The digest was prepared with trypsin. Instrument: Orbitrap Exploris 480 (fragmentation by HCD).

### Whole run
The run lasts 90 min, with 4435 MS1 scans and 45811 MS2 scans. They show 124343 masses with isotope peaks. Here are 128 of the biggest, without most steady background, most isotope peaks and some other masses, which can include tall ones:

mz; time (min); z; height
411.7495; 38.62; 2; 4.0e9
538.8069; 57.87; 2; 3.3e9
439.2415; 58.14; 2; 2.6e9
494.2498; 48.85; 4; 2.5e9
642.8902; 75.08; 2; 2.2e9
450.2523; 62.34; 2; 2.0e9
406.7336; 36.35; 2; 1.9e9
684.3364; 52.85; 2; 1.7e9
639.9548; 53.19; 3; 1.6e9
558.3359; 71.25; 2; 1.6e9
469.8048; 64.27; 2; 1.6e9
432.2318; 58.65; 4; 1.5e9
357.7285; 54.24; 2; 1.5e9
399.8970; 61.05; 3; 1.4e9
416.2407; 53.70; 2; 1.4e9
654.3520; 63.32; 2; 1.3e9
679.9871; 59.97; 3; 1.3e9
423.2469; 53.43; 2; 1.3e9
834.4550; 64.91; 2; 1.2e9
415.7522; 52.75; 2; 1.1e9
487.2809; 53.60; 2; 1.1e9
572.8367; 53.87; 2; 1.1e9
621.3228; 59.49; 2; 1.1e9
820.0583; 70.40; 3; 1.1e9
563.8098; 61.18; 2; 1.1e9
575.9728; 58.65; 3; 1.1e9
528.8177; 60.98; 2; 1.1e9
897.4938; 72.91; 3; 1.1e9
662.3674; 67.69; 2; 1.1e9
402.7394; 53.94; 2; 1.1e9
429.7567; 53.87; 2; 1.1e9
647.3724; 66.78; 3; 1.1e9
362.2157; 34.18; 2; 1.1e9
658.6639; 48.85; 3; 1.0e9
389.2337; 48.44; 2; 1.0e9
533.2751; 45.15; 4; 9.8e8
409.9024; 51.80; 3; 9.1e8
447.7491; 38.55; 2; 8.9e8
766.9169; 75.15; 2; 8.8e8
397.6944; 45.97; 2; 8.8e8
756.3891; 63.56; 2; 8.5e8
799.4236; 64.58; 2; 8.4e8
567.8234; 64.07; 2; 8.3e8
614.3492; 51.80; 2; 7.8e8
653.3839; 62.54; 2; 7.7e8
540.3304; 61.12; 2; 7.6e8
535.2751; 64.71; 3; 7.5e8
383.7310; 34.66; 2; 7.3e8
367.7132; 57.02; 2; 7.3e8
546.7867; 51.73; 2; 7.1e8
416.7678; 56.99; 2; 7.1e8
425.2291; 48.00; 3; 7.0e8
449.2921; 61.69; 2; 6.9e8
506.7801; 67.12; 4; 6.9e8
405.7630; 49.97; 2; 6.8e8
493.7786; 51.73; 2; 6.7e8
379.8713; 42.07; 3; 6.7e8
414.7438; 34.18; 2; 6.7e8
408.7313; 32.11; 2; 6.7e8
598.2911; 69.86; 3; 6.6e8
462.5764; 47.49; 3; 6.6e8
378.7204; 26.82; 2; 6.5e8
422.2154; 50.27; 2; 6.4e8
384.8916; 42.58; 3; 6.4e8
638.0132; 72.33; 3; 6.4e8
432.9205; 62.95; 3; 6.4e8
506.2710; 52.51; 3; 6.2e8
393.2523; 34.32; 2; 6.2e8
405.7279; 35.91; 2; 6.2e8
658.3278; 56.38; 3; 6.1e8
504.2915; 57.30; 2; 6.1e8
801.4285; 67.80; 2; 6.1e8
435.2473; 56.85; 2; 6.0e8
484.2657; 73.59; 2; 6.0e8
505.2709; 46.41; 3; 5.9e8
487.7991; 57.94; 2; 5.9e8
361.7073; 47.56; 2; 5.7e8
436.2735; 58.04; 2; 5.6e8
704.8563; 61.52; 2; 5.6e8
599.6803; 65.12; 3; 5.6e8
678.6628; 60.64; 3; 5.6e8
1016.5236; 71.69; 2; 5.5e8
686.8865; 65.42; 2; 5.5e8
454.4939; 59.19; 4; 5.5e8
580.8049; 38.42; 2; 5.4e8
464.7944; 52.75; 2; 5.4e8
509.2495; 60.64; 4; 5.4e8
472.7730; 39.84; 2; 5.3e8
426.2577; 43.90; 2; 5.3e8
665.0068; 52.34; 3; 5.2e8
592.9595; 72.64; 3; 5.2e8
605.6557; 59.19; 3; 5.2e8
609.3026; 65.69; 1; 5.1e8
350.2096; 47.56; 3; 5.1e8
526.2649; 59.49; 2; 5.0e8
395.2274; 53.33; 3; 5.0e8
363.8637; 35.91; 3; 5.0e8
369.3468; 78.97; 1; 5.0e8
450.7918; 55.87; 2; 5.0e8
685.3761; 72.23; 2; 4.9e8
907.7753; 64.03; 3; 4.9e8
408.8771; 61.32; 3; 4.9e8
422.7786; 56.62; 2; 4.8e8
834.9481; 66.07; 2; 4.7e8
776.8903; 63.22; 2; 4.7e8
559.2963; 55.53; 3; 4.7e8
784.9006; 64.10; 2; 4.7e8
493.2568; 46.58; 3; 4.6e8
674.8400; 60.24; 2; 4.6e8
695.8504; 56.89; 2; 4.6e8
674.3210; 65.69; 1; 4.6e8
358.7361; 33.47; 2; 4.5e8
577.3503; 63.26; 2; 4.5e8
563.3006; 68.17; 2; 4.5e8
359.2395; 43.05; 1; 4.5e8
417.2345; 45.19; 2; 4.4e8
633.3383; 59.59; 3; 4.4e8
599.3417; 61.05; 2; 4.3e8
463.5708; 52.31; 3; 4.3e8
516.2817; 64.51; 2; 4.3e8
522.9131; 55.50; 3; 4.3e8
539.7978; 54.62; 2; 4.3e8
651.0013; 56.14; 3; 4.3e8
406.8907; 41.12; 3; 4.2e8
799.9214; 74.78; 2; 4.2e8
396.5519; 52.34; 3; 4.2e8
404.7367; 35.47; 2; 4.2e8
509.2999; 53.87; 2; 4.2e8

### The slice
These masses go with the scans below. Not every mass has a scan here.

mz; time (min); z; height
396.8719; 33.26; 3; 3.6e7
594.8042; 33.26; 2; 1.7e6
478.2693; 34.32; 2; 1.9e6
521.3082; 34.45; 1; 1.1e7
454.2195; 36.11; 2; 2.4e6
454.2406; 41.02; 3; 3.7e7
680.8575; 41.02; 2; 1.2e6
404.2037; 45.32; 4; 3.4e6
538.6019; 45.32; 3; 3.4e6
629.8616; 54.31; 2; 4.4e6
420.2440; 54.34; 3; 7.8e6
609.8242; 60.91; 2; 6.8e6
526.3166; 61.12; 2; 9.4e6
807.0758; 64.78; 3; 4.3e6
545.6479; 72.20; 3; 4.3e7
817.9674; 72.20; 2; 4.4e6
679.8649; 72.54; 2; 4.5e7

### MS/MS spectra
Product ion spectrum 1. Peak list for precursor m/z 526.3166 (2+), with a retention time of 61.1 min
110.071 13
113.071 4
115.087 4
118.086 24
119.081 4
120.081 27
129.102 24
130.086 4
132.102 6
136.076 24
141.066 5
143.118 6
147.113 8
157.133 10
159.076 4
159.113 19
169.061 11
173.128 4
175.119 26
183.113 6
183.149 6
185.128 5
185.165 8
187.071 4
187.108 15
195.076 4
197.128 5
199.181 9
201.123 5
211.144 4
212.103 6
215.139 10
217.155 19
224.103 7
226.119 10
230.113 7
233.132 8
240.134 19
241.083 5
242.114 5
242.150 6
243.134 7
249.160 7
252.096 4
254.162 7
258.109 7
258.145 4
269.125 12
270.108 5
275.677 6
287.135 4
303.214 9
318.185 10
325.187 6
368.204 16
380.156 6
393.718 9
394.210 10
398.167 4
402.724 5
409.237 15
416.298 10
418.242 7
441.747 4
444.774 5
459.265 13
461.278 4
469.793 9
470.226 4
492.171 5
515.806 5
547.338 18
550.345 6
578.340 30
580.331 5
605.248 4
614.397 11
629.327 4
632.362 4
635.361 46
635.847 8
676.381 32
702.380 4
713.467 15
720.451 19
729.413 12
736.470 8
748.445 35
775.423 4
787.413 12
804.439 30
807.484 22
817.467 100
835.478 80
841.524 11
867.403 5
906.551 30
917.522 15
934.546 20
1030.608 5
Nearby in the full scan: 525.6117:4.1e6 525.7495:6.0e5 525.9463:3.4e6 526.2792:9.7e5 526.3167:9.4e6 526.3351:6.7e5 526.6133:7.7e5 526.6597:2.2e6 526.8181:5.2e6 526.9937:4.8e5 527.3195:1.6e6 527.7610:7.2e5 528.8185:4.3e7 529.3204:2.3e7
Proposed sequence: RPNPLGLSVV
Reliability: 0.99
Next best: -
Fragment annotation:
118.086 → y1
217.155 → y2
240.134 → GLS-H2O internal
254.162 → b2
258.145 → GLS internal
318.185 → b6++
325.187 → NPL internal
368.204 → b3
409.237 → b8-H2O++
418.242 → b8++
459.265 → b9-NH3++
550.345 → a5
578.340 → b5
635.361 → b6
720.451 → a7
748.445 → b7
807.484 → a8
817.467 → b8-H2O
835.478 → b8
906.551 → a9
917.522 → b9-NH3
934.546 → b9

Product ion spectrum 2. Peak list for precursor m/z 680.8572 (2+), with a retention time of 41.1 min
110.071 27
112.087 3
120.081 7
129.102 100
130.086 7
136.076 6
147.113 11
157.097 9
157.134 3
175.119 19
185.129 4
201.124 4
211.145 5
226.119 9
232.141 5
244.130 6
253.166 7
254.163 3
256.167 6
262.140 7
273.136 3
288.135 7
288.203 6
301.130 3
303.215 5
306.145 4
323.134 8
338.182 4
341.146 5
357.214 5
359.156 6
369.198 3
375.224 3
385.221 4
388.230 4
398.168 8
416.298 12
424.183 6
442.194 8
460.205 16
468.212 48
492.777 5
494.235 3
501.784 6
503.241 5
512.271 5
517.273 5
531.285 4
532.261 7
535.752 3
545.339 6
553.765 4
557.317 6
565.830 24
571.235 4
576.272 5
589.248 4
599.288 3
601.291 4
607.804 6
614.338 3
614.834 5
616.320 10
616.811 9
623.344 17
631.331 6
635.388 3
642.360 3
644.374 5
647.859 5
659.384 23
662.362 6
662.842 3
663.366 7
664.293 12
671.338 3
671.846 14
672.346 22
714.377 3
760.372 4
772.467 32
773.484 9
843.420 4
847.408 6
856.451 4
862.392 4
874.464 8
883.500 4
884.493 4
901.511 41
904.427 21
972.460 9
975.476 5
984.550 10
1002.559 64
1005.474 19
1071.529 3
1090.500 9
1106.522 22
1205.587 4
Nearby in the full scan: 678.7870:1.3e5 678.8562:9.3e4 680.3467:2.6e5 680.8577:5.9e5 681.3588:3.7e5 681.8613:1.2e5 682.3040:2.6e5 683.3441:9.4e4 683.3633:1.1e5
Proposed sequence: DDKTELNELRK
Reliability: 0.99
Next best: -
Fragment annotation:
112.087 → Imm-R-NH3
129.102 → y1-H2O
130.086 → y1-NH3
147.113 → y1
303.215 → y2
341.146 → b3-H2O
359.156 → b3
416.298 → y3
442.194 → b4-H2O
460.205 → b4
492.777 → y8-H2O++
501.784 → y8++
545.339 → y4
557.317 → y9-NH3++
565.830 → y9++
571.235 → b5-H2O
589.248 → b5
599.288 → b10-NH3++
607.804 → b10++
614.338 → y10-H2O++
614.834 → y10-NH3++
623.344 → y10++
642.360 → y5-NH3
659.384 → y5
671.846 → precursor-H2O++
672.346 → precursor-NH3++
772.467 → y6
883.500 → y7-H2O
901.511 → y7
984.550 → y8-H2O
1002.559 → y8
Probable second peptide in the scan: IRDLSEEEVNR (2+, m/z 680.35): y1 175.119, b3 385.221, y3 388.230, y4 517.273, b6 714.377, b7 843.420, y7 862.392, b8 972.460, y8 975.476, b9 1071.529, y9 1090.500

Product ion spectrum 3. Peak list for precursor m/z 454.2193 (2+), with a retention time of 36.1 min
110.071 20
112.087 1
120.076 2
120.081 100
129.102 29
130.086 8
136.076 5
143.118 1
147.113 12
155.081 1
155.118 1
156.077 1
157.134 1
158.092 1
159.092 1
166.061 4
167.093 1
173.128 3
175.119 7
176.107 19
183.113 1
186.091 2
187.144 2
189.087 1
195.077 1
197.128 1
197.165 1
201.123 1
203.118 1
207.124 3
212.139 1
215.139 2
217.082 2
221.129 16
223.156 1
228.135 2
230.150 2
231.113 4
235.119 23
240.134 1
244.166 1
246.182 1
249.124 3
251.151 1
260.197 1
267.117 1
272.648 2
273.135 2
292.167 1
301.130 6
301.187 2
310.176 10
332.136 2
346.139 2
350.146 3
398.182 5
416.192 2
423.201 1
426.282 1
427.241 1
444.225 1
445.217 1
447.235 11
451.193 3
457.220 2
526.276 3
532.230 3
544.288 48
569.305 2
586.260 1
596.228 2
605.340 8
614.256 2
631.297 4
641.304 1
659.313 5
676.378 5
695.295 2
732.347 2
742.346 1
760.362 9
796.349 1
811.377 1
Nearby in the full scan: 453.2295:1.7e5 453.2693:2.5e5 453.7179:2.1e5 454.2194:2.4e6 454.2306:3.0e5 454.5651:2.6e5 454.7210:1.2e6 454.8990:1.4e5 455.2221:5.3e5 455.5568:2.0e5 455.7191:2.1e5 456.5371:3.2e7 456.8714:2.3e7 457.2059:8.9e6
Proposed sequence: FTDPHYK
Reliability: 0.99
Next best: -
Fragment annotation:
110.071 → Imm-H
120.081 → Imm-F
129.102 → y1-H2O
130.086 → y1-NH3
136.076 → Imm-Y
147.113 → y1
189.087 → TD-CO internal
207.124 → PH-CO internal
217.082 → TD internal
221.129 → a2
231.113 → b2-H2O
235.119 → PH internal
249.124 → b2
272.648 → y4++
273.135 → HY-CO internal
292.167 → y2-H2O
301.130 → HY internal
310.176 → y2
346.139 → b3-H2O
350.146 → DPH internal
398.182 → PHY internal
445.217 → precursor-H2O++
447.235 → y3
451.193 → TDPH internal
526.276 → y4-H2O
544.288 → y4
641.304 → y5-H2O
659.313 → y5
742.346 → y6-H2O
760.362 → y6

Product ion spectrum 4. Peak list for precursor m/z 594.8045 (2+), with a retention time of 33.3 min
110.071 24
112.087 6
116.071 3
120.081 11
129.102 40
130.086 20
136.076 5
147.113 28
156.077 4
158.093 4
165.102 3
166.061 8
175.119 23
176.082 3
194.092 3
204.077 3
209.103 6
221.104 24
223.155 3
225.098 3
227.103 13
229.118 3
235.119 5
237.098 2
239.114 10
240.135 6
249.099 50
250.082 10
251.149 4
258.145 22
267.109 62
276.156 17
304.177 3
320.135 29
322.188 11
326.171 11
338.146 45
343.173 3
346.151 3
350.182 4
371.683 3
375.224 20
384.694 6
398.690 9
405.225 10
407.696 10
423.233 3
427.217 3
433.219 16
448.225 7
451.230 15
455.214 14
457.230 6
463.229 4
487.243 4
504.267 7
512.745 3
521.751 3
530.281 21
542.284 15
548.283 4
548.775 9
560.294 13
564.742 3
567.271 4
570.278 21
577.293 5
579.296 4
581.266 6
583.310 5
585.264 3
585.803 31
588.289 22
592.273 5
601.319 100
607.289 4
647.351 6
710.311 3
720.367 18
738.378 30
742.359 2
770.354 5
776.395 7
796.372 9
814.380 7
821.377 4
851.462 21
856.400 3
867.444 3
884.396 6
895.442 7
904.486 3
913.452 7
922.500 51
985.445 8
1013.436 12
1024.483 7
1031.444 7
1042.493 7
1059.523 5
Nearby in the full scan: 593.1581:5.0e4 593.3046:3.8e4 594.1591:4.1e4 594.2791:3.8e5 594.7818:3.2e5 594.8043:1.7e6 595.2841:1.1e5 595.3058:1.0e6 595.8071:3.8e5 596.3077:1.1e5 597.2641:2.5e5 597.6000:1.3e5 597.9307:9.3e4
Proposed sequence: EHALHPEVEK
Reliability: 0.99
Next best: -
Fragment annotation:
110.071 → Imm-H
129.102 → y1-H2O
130.086 → y1-NH3
147.113 → y1
209.103 → HA internal
223.155 → LH-CO internal
227.103 → PE internal
229.118 → EV internal
235.119 → HP internal
239.114 → a2
249.099 → b2-H2O
251.149 → LH internal
258.145 → y2-H2O
267.109 → b2
276.156 → y2
320.135 → b3-H2O
322.188 → HAL internal
326.171 → PEV internal
338.146 → b3
343.173 → b6++
375.224 → y3
398.690 → b7-H2O++
407.696 → b7++
423.233 → a4
433.219 → b4-H2O
448.225 → b8-H2O++
451.230 → b4
455.214 → PEVE internal
457.230 → b8++
463.229 → HPEV internal
487.243 → y4-NH3
504.267 → y4
512.745 → b9-H2O++
521.751 → b9++
530.281 → y9++
560.294 → a5
570.278 → b5-H2O
583.310 → y5-H2O
585.803 → precursor-H2O++
588.289 → b5
601.319 → y5
720.367 → y6-H2O
738.378 → y6
796.372 → b7-H2O
814.380 → b7
851.462 → y7
895.442 → b8-H2O
904.486 → y8-H2O
913.452 → b8
922.500 → y8
1024.483 → b9-H2O
1042.493 → b9

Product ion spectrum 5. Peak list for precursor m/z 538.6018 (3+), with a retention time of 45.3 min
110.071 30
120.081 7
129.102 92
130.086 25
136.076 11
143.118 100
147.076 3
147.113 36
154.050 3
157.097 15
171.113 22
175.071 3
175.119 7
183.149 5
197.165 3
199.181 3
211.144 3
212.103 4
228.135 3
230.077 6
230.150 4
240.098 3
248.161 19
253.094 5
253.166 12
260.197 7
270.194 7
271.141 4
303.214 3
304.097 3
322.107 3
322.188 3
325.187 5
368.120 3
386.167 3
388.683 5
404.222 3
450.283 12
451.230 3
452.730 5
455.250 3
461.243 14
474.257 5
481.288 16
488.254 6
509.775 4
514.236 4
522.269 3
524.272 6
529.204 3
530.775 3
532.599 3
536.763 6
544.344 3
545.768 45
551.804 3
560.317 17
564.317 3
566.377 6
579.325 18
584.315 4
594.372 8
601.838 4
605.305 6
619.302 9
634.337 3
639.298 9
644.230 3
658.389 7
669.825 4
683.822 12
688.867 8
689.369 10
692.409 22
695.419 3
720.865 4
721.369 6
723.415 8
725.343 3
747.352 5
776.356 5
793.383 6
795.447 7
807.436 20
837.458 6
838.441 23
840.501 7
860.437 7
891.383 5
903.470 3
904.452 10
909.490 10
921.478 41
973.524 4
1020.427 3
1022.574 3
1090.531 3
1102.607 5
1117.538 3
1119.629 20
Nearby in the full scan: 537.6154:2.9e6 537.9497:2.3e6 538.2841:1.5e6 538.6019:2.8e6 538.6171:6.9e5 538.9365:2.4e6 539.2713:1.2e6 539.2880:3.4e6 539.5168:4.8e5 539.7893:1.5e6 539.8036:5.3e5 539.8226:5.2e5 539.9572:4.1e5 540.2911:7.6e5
Proposed sequence: LRPNIEDHDFETK
Reliability: 0.99
Next best: -
Fragment annotation:
110.071 → Imm-H
120.081 → Imm-F
129.102 → y1-H2O
130.086 → y1-NH3
147.113 → y1
175.119 → b3-H2O++
230.150 → y2-H2O
248.161 → y2
253.166 → b2-NH3
270.194 → b2
325.187 → PNI internal
368.120 → DHD internal
388.683 → y6++
481.288 → b4
488.254 → b8++
524.272 → y4
529.204 → HDFE internal
532.599 → precursor-H2O+++
536.763 → b9-H2O++
545.768 → b9++
566.377 → a5
594.372 → b5
619.302 → b10++
639.298 → y5
683.822 → b11++
695.419 → a6
723.415 → b6
725.343 → b12-H2O++
776.356 → y6
838.441 → b7
891.383 → y7
1020.427 → y8
1090.531 → b9
Probable second peptide in the scan: AVSSM[Oxidation]PLNHNGNLIK (3+, m/z 537.62): b2 171.113, y2 260.197, y5 544.344, y6 658.389, y7 795.447, y8 909.490, y9 1022.574, y10 1119.629

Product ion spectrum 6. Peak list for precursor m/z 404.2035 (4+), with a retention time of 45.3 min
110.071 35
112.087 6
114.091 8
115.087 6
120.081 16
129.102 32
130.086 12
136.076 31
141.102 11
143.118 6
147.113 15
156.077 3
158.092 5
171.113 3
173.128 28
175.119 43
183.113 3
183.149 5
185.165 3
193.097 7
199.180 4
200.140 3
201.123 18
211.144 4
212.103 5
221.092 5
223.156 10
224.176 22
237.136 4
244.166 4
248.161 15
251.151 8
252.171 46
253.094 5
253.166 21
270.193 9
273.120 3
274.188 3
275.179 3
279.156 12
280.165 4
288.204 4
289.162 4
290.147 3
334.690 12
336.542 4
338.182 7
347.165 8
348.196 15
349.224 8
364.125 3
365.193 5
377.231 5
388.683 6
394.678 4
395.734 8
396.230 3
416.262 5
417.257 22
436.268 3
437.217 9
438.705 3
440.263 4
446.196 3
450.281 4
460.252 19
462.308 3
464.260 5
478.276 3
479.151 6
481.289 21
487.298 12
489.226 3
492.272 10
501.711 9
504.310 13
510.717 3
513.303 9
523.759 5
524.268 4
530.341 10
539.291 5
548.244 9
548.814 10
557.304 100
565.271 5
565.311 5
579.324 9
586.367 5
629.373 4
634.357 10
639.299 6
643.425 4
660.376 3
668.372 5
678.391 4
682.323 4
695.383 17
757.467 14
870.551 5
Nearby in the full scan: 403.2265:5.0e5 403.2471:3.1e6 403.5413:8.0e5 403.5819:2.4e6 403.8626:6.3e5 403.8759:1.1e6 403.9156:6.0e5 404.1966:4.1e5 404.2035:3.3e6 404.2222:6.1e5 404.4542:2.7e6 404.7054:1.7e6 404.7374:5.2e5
The same neutral mass as scan 5, at another charge and at about the same time. The peaks in common include that scan's b2, b4, y1, y2, y4, y5 and y6++.
Proposed sequence: LRPNIEDHDFETK
Reliability: 0.99
Next best: -
Fragment annotation:
110.071 → Imm-H
112.087 → Imm-R-NH3
120.081 → Imm-F
129.102 → y1-H2O
130.086 → y1-NH3
147.113 → y1
175.119 → b3-H2O++
248.161 → y2
253.166 → b2-NH3
270.193 → b2
388.683 → y6++
446.196 → y7++
464.260 → b4-NH3
481.289 → b4
501.711 → y8-H2O++
510.717 → y8++
524.268 → y4
639.299 → y5

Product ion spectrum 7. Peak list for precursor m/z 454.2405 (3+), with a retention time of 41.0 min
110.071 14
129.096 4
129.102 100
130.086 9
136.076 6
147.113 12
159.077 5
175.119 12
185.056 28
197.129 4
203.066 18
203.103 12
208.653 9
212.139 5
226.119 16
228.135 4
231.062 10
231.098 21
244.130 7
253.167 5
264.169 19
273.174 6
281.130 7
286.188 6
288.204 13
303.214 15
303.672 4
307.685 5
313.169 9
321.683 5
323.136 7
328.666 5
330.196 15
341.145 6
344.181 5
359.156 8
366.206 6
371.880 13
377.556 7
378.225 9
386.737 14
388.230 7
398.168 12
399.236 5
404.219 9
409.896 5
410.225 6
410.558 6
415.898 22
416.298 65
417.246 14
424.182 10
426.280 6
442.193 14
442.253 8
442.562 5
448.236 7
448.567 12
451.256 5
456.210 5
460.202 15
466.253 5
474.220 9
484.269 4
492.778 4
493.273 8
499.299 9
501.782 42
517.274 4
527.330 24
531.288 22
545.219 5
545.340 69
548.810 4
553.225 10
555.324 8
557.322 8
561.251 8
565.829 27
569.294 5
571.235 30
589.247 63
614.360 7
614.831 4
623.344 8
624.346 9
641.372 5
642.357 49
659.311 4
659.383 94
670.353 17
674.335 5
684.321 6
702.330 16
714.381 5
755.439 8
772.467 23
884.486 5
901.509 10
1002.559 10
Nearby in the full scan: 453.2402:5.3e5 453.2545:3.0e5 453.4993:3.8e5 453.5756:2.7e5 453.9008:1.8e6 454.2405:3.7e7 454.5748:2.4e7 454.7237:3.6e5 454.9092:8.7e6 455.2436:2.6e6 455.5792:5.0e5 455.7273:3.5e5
Same neutral mass as scan 2, at another charge and at about the same time. Shared peaks include scan 2's y4, y5, y6, y7, y8, y8++, y9++ and y10++.
Proposed sequence: DDKTELNELRK
Reliability: 0.99
Next best: -
Fragment annotation:
129.102 → y1-H2O
130.086 → y1-NH3
147.113 → y1
203.066 → a2
203.103 → TE-CO internal
208.653 → y3++
228.135 → LN internal
231.062 → b2
231.098 → TE internal
244.130 → DK internal
264.169 → y4-H2O++
273.174 → y4++
286.188 → y2-NH3
303.214 → y2
321.683 → y5-NH3++
330.196 → y5++
341.145 → b3-H2O
344.181 → TEL internal
359.156 → b3
377.556 → y9+++
378.225 → y6-NH3++
386.737 → y6++
399.236 → ELR internal
415.898 → y10+++
416.298 → y3
442.193 → b4-H2O
442.253 → y7-H2O++
448.236 → precursor-H2O+++
448.567 → precursor-NH3+++
451.256 → y7++
460.202 → b4
474.220 → DKTE internal
492.778 → y8-H2O++
493.273 → y8-NH3++
501.782 → y8++
527.330 → y4-H2O
545.340 → y4
557.322 → y9-NH3++
561.251 → a5
565.829 → y9++
571.235 → b5-H2O
589.247 → b5
614.831 → y10-NH3++
623.344 → y10++
641.372 → y5-H2O
642.357 → y5-NH3
659.383 → y5
674.335 → a6
684.321 → b6-H2O
702.330 → b6
755.439 → y6-NH3
772.467 → y6
884.486 → y7-NH3
901.509 → y7
1002.559 → y8

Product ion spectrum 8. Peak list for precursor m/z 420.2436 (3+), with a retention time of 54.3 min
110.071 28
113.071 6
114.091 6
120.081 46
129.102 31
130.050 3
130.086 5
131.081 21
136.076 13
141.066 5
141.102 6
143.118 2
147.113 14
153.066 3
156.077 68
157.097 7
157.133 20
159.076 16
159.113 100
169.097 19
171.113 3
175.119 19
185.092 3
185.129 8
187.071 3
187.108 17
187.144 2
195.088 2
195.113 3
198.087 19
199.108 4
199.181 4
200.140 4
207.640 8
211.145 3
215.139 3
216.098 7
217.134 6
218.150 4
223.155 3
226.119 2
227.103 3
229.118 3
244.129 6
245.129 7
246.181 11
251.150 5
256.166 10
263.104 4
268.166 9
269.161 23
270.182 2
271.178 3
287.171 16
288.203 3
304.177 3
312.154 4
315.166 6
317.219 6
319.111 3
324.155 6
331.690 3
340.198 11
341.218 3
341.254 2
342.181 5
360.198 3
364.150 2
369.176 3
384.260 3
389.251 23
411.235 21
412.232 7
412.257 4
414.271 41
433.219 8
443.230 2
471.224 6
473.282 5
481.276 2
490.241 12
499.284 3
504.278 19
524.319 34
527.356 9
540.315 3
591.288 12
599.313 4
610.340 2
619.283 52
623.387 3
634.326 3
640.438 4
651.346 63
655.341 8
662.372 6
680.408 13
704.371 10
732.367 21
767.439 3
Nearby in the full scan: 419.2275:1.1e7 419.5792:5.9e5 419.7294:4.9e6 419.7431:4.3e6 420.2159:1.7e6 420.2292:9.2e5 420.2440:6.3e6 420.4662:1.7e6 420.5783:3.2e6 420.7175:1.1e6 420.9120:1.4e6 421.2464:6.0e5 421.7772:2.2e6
Proposed sequence: RFEGEILPAVK
Reliability: 0.99
Next best: -
Fragment annotation:
120.081 → Imm-F
129.102 → y1-H2O
130.086 → y1-NH3
147.113 → y1
159.113 → y3++
207.640 → y4++
246.181 → y2
268.166 → PAV internal
304.177 → b2
317.219 → y3
414.271 → y4
433.219 → b3
490.241 → b4
527.356 → y5
591.288 → a5
619.283 → b5
640.438 → y6
704.371 → a6
732.367 → b6

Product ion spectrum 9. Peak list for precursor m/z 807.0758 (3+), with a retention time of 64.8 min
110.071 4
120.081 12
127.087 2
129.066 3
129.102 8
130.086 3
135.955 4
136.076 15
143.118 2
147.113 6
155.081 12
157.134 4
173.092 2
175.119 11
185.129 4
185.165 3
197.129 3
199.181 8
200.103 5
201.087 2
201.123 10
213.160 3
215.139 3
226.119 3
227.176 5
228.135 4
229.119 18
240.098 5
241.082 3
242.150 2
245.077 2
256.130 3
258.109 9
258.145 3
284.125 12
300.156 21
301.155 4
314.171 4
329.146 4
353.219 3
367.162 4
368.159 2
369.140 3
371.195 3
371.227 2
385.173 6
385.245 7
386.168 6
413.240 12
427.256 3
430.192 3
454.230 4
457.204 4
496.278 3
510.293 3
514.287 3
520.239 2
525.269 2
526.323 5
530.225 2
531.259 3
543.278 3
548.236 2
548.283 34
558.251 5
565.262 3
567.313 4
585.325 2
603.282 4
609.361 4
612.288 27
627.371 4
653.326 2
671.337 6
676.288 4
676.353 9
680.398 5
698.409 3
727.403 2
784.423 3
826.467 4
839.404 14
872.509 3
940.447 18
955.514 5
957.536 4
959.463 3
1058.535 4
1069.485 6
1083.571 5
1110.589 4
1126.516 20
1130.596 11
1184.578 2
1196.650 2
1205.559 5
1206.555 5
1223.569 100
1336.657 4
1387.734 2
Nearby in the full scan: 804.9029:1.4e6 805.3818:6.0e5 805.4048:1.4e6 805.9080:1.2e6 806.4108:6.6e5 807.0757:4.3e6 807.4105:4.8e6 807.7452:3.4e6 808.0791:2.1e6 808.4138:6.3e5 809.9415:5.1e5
Proposed sequence: VEAILTAQEQIPGETYQPFER
Reliability: 0.99
Next best: -
Fragment annotation:
120.081 → Imm-F
127.087 → PG-CO internal
136.076 → Imm-Y
155.081 → PG internal
157.134 → AI-CO internal
173.092 → TA internal
175.119 → y1
185.129 → AI internal
197.129 → LT-H2O internal
199.181 → IL-CO internal
200.103 → AQ internal
201.087 → EA internal
201.123 → a2
215.139 → LT internal
226.119 → y3++
227.176 → IL internal
229.119 → b2
240.098 → QE-H2O internal
242.150 → QI internal
258.109 → QE internal
284.125 → PGE internal
300.156 → b3
314.171 → EAI internal
329.146 → AQE internal
368.159 → QEQ-H2O internal
371.195 → EQI internal
385.173 → PGET internal
385.245 → a4
386.168 → QEQ internal
413.240 → b4
427.256 → EAIL internal
430.192 → TAQE internal
457.204 → AQEQ internal
526.323 → b5
531.259 → y4-NH3
548.236 → PGETY internal
548.283 → y4
603.282 → y10-H2O++
609.361 → b6-H2O
612.288 → y10++
627.371 → b6
680.398 → b7-H2O
698.409 → b7
826.467 → b8
839.404 → y6
940.447 → y7
955.514 → b9
1083.571 → b10
1126.516 → y9
1196.650 → b11
1205.559 → y10-H2O
1206.555 → y10-H2O iso1
1223.569 → y10
1336.657 → y11

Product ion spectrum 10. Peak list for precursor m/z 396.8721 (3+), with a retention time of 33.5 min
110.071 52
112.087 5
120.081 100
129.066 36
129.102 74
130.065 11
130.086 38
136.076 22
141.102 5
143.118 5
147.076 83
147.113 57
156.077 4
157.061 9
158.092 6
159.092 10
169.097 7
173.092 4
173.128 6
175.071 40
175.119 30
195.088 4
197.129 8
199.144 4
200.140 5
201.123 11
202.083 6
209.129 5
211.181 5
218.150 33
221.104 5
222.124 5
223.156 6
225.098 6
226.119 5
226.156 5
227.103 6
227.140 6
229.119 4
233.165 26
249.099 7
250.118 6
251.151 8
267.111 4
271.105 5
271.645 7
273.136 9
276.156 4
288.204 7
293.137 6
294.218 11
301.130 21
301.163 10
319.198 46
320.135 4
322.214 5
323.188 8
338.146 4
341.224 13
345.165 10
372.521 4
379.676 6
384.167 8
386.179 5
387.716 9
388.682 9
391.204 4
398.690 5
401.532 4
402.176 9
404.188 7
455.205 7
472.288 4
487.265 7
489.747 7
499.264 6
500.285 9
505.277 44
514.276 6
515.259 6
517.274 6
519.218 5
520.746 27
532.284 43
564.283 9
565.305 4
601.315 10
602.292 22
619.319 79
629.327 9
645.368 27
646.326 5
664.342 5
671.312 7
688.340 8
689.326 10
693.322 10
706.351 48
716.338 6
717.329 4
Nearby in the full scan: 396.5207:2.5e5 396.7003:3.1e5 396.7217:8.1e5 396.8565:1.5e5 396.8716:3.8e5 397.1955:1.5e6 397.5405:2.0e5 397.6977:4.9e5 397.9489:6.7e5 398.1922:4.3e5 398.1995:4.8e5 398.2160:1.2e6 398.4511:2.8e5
The same neutral mass as scan 4, in a different charge state and at about the same time. Shared peaks include that scan's b2, b3, y1, y2 and y5.
Proposed sequence: EHALHPEVEK
Reliability: 0.90
Next best: -
Fragment annotation:
110.071 → Imm-H
129.102 → y1-H2O
130.086 → y1-NH3
147.113 → y1
226.119 → b4++
249.099 → b2-H2O
267.111 → b2
276.156 → y2
301.163 → y5++
320.135 → b3-H2O
338.146 → b3
398.690 → b7-H2O++
601.315 → y5

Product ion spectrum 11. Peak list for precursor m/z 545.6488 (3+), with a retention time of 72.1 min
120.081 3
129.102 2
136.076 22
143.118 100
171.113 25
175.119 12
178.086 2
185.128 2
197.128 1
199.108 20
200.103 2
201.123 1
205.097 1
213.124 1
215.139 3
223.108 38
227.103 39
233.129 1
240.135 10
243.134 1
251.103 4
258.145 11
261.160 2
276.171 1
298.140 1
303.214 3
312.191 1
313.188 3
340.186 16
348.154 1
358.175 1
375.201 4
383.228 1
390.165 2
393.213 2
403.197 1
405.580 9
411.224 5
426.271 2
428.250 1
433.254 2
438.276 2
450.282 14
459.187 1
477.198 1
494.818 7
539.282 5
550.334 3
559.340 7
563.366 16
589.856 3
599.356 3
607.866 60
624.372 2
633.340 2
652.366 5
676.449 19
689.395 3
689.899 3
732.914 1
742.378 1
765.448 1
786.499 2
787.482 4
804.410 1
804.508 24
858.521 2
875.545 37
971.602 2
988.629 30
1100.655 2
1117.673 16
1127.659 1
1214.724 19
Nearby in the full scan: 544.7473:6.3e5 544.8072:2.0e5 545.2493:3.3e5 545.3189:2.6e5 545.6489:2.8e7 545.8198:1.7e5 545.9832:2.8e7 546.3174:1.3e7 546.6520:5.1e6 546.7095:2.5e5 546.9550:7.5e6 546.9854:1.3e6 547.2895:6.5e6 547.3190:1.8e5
Proposed sequence: GISYPELAQLIFKR
Reliability: 0.99
Next best: -
Fragment annotation:
120.081 → Imm-F
136.076 → Imm-Y
143.118 → a2
171.113 → b2
175.119 → y1
185.128 → LA internal
199.108 → PE-CO internal
200.103 → AQ internal
201.123 → IS internal
215.139 → EL-CO internal
223.108 → SY-CO internal
227.103 → PE internal
240.135 → b3-H2O
243.134 → EL internal
251.103 → SY internal
258.145 → b3
261.160 → IF internal
276.171 → FK internal
303.214 → y2
313.188 → LAQ internal
340.186 → PEL internal
348.154 → SYP internal
390.165 → YPE internal
403.197 → b4-H2O
411.224 → PELA internal
426.271 → LAQL internal
433.254 → y3-NH3
438.276 → y7++
450.282 → y3
477.198 → SYPE internal
494.818 → y8++
539.282 → PELAQ internal
550.334 → y9-H2O++
559.340 → y9++
563.366 → y4
599.356 → y10-NH3++
607.866 → y10++
652.366 → PELAQL internal
676.449 → y5
689.395 → y11++
689.899 → y11++ iso1
732.914 → y12++
742.378 → b7-H2O
787.482 → y6-NH3
804.508 → y6
858.521 → y7-NH3
875.545 → y7
971.602 → y8-NH3
988.629 → y8
1100.655 → y9-NH3
1117.673 → y9
1214.724 → y10

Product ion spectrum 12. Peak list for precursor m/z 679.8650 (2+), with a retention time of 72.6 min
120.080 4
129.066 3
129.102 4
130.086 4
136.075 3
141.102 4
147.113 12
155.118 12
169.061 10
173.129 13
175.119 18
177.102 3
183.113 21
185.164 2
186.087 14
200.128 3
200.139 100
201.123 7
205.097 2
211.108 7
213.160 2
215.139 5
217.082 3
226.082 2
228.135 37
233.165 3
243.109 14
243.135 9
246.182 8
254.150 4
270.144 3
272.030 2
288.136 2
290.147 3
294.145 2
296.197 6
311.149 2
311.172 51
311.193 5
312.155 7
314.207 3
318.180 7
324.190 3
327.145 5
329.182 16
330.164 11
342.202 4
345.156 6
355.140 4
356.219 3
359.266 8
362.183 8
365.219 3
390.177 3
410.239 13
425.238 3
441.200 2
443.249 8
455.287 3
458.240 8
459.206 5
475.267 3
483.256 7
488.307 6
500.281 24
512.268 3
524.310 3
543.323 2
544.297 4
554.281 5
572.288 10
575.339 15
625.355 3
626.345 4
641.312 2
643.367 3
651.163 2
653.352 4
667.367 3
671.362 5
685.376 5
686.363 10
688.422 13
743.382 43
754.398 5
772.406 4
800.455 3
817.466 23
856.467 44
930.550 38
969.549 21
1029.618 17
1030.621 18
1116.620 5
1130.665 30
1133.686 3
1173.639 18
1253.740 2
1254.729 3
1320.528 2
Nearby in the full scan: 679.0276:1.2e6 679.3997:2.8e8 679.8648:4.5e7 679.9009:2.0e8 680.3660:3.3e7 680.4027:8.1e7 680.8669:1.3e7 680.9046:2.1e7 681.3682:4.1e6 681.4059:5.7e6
Proposed sequence: GQGFILGWPLDR
Reliability: 0.99
Next best: -
Fragment annotation:
120.080 → Imm-F
169.061 → b2-NH3
175.119 → y1
186.087 → b2
226.082 → b3-NH3
243.109 → b3
290.147 → y2
318.180 → GFI internal
362.183 → a4
390.177 → b4
483.256 → y4-NH3
500.281 → y4
686.363 → y5
743.382 → y6
856.467 → y7
969.549 → y8
1116.620 → y9
1173.639 → y10
Probable second peptide in the scan: NLTVLELSELVK (2+, m/z 679.40): y1 147.113, b2 228.135, y2 246.182, b3 329.182, y3 359.266, y4 488.307, y5 575.339, y6 688.422, y7 817.466, y8 930.550, y9 1029.618, y10 1130.665

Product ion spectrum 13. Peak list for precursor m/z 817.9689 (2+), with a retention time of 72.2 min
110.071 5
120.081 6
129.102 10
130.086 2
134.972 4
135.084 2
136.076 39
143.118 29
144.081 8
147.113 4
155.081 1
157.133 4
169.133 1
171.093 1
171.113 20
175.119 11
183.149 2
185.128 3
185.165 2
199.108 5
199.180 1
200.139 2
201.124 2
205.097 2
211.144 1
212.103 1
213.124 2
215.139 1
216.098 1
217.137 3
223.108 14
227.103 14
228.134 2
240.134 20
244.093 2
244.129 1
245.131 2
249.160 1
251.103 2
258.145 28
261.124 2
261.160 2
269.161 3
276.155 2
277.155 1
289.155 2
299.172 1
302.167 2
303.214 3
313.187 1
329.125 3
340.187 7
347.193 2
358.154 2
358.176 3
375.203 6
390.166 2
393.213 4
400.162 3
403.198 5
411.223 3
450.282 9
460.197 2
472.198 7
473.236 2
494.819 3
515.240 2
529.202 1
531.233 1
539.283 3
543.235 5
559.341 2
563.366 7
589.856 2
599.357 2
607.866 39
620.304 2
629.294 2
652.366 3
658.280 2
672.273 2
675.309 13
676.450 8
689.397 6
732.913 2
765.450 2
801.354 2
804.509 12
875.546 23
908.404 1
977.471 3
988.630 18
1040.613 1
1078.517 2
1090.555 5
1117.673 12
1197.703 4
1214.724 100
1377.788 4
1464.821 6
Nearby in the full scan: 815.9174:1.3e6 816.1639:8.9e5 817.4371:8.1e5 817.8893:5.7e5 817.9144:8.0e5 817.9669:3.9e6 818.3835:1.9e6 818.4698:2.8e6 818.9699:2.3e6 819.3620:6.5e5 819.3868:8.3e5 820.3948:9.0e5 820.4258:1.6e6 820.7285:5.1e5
Same neutral mass as scan 11, in a different charge state and at about the same time. Recurring here: scan 11's y8, y8++, y9, y9++, y10, y10++, y11++ and y12++.
Proposed sequence: GISYPELAQLIFKR
Reliability: 0.99
Next best: -
Fragment annotation:
120.081 → Imm-F
136.076 → Imm-Y
143.118 → a2
157.133 → LA-CO internal
171.113 → b2
175.119 → y1
185.128 → LA internal
199.108 → PE-CO internal
201.124 → IS internal
223.108 → SY-CO internal
227.103 → PE internal
240.134 → b3-H2O
251.103 → SY internal
258.145 → b3
261.124 → YP internal
261.160 → IF internal
303.214 → y2
313.187 → LAQ internal
340.187 → PEL internal
390.166 → YPE internal
403.198 → b4-H2O
411.223 → PELA internal
450.282 → y3
494.819 → y8++
539.283 → PELAQ internal
559.341 → y9++
563.366 → y4
599.357 → y10-NH3++
607.866 → y10++
629.294 → b6-H2O
652.366 → PELAQL internal
676.450 → y5
689.397 → y11++
732.913 → y12++
804.509 → y6
875.546 → y7
988.630 → y8
1117.673 → y9
1197.703 → y10-NH3
1214.724 → y10
1377.788 → y11
1464.821 → y12

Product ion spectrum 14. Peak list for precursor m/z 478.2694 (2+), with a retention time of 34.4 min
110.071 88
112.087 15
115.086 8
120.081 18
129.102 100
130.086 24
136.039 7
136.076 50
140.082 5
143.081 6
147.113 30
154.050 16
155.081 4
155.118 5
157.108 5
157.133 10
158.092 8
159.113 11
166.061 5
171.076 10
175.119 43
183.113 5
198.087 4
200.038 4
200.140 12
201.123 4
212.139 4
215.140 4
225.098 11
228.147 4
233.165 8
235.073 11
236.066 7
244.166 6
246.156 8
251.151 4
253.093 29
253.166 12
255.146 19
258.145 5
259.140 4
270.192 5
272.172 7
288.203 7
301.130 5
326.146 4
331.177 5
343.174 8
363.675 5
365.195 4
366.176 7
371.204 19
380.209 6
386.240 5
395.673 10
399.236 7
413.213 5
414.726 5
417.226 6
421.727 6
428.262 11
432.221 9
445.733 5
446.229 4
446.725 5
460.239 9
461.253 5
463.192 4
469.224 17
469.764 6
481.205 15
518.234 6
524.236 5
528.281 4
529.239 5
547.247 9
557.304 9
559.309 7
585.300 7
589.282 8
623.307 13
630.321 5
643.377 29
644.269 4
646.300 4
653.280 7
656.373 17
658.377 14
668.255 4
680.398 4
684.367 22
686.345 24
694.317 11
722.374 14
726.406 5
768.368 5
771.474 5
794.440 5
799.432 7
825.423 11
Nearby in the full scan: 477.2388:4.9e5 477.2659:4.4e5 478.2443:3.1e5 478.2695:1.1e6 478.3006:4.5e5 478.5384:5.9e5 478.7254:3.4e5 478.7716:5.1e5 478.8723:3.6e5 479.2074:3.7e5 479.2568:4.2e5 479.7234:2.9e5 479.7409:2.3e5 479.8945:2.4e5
Proposed sequence: IREEGVPR
Reliability: 0.99
Next best: -
Fragment annotation:
112.087 → Imm-R-NH3
157.108 → y1-H2O
158.092 → y1-NH3
175.119 → y1
253.166 → b2-NH3
255.146 → y2-NH3
270.192 → b2
272.172 → y2
399.236 → b3
413.213 → y7-NH3++
421.727 → y7++
428.262 → y4
528.281 → b4
557.304 → y5
585.300 → b5
656.373 → a6
684.367 → b6
686.345 → y6
825.423 → y7-NH3

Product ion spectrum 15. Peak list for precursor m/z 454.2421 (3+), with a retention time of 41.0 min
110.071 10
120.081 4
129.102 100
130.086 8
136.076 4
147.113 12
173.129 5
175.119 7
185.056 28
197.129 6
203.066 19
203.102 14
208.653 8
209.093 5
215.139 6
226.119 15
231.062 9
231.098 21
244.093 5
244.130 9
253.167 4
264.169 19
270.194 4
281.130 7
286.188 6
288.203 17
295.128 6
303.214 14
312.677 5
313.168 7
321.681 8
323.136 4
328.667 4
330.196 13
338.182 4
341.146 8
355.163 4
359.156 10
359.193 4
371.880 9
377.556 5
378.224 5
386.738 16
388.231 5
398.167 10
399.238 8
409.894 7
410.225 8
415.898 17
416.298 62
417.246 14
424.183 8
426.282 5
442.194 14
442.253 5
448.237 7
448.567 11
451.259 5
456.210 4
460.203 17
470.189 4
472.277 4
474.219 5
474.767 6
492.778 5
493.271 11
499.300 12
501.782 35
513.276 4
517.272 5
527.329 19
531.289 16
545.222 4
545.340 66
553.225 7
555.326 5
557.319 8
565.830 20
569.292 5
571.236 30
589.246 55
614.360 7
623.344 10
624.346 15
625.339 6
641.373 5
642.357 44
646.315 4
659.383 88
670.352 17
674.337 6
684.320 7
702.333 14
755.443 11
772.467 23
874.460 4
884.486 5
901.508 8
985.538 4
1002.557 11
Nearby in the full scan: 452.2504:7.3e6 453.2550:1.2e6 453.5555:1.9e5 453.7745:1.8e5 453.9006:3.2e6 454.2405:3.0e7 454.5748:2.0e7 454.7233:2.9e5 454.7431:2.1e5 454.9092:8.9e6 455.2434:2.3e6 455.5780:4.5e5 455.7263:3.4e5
Same neutral mass as scan 2, in a different charge state and at about the same time. Recurring here: scan 2's y4, y5, y6, y7, y8, y8++, y9++ and y10++.
Proposed sequence: DDKTELNELRK
Reliability: 0.99
Next best: -
Fragment annotation:
129.102 → y1-H2O
130.086 → y1-NH3
147.113 → y1
203.066 → a2
203.102 → TE-CO internal
208.653 → y3++
231.062 → b2
231.098 → TE internal
244.093 → NE internal
244.130 → DK internal
264.169 → y4-H2O++
270.194 → LR internal
286.188 → y2-NH3
295.128 → b5++
303.214 → y2
321.681 → y5-NH3++
330.196 → y5++
341.146 → b3-H2O
359.156 → b3
359.193 → KTE internal
377.556 → y9+++
378.224 → y6-NH3++
386.738 → y6++
399.238 → ELR internal
415.898 → y10+++
416.298 → y3
442.194 → b4-H2O
442.253 → y7-H2O++
448.237 → precursor-H2O+++
448.567 → precursor-NH3+++
451.259 → y7++
460.203 → b4
472.277 → KTEL internal
474.219 → DKTE internal
492.778 → y8-H2O++
493.271 → y8-NH3++
501.782 → y8++
513.276 → NELR internal
527.329 → y4-H2O
545.340 → y4
557.319 → y9-NH3++
565.830 → y9++
571.236 → b5-H2O
589.246 → b5
623.344 → y10++
641.373 → y5-H2O
642.357 → y5-NH3
659.383 → y5
674.337 → a6
684.320 → b6-H2O
702.333 → b6
755.443 → y6-NH3
772.467 → y6
884.486 → y7-NH3
901.508 → y7
985.538 → y8-NH3
1002.557 → y8

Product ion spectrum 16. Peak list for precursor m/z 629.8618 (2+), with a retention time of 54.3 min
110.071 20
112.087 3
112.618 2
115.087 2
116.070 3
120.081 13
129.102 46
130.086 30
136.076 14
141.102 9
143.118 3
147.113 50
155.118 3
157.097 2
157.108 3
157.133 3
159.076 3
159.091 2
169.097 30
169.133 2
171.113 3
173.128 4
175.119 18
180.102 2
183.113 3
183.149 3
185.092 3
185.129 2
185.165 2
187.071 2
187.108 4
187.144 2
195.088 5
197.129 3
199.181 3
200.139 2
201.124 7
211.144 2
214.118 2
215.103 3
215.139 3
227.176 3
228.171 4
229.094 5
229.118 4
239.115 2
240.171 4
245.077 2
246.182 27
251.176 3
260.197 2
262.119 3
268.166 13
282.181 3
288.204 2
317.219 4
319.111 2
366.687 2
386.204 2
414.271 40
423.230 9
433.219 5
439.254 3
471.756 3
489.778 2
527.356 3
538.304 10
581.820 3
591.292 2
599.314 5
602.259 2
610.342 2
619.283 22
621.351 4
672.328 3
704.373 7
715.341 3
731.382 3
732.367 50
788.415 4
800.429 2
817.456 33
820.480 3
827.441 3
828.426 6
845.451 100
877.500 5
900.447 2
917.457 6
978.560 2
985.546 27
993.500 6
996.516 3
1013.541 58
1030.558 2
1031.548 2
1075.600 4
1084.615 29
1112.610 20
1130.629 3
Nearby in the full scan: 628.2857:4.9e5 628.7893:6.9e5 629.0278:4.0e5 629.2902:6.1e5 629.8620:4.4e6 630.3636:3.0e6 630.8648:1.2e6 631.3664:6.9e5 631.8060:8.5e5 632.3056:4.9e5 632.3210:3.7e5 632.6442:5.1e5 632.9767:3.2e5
The same neutral mass as scan 8, in a different charge state and at about the same time. Recurring here: that scan's b3, b5, b6, y1, y2, y3, y4 and y5.
Proposed sequence: RFEGEILPAVK
Reliability: 0.99
Next best: -
Fragment annotation:
112.087 → Imm-R-NH3
120.081 → Imm-F
129.102 → y1-H2O
130.086 → y1-NH3
141.102 → PA-CO internal
143.118 → AV-CO internal
147.113 → y1
159.076 → EG-CO internal
169.097 → PA internal
171.113 → AV internal
183.149 → LP-CO internal
187.071 → EG internal
199.181 → IL-CO internal
211.144 → LP internal
227.176 → IL internal
228.171 → y2-H2O
246.182 → y2
268.166 → PAV internal
282.181 → LPA internal
317.219 → y3
366.687 → b6++
414.271 → y4
423.230 → b7++
433.219 → b3
471.756 → b8++
527.356 → y5
591.292 → a5
602.259 → b5-NH3
619.283 → b5
621.351 → precursor-NH3++
704.373 → a6
715.341 → b6-NH3
732.367 → b6
817.456 → a7
827.441 → b7-H2O
828.426 → b7-NH3
845.451 → b7
985.546 → a9
996.516 → b9-NH3
1013.541 → b9
1084.615 → a10
1112.610 → b10

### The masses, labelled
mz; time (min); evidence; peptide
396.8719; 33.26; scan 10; EHALHPEVEK
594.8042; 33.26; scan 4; EHALHPEVEK
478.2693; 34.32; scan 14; IREEGVPR
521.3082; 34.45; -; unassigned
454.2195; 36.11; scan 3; FTDPHYK
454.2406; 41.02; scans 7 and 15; DDKTELNELRK
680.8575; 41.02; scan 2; DDKTELNELRK
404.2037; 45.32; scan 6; LRPNIEDHDFETK
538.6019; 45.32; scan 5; LRPNIEDHDFETK
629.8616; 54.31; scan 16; RFEGEILPAVK
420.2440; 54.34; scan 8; RFEGEILPAVK
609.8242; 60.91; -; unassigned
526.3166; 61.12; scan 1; RPNPLGLSVV
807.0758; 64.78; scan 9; VEAILTAQEQIPGETYQPFER
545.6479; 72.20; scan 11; GISYPELAQLIFKR
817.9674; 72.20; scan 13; GISYPELAQLIFKR
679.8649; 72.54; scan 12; GQGFILGWPLDR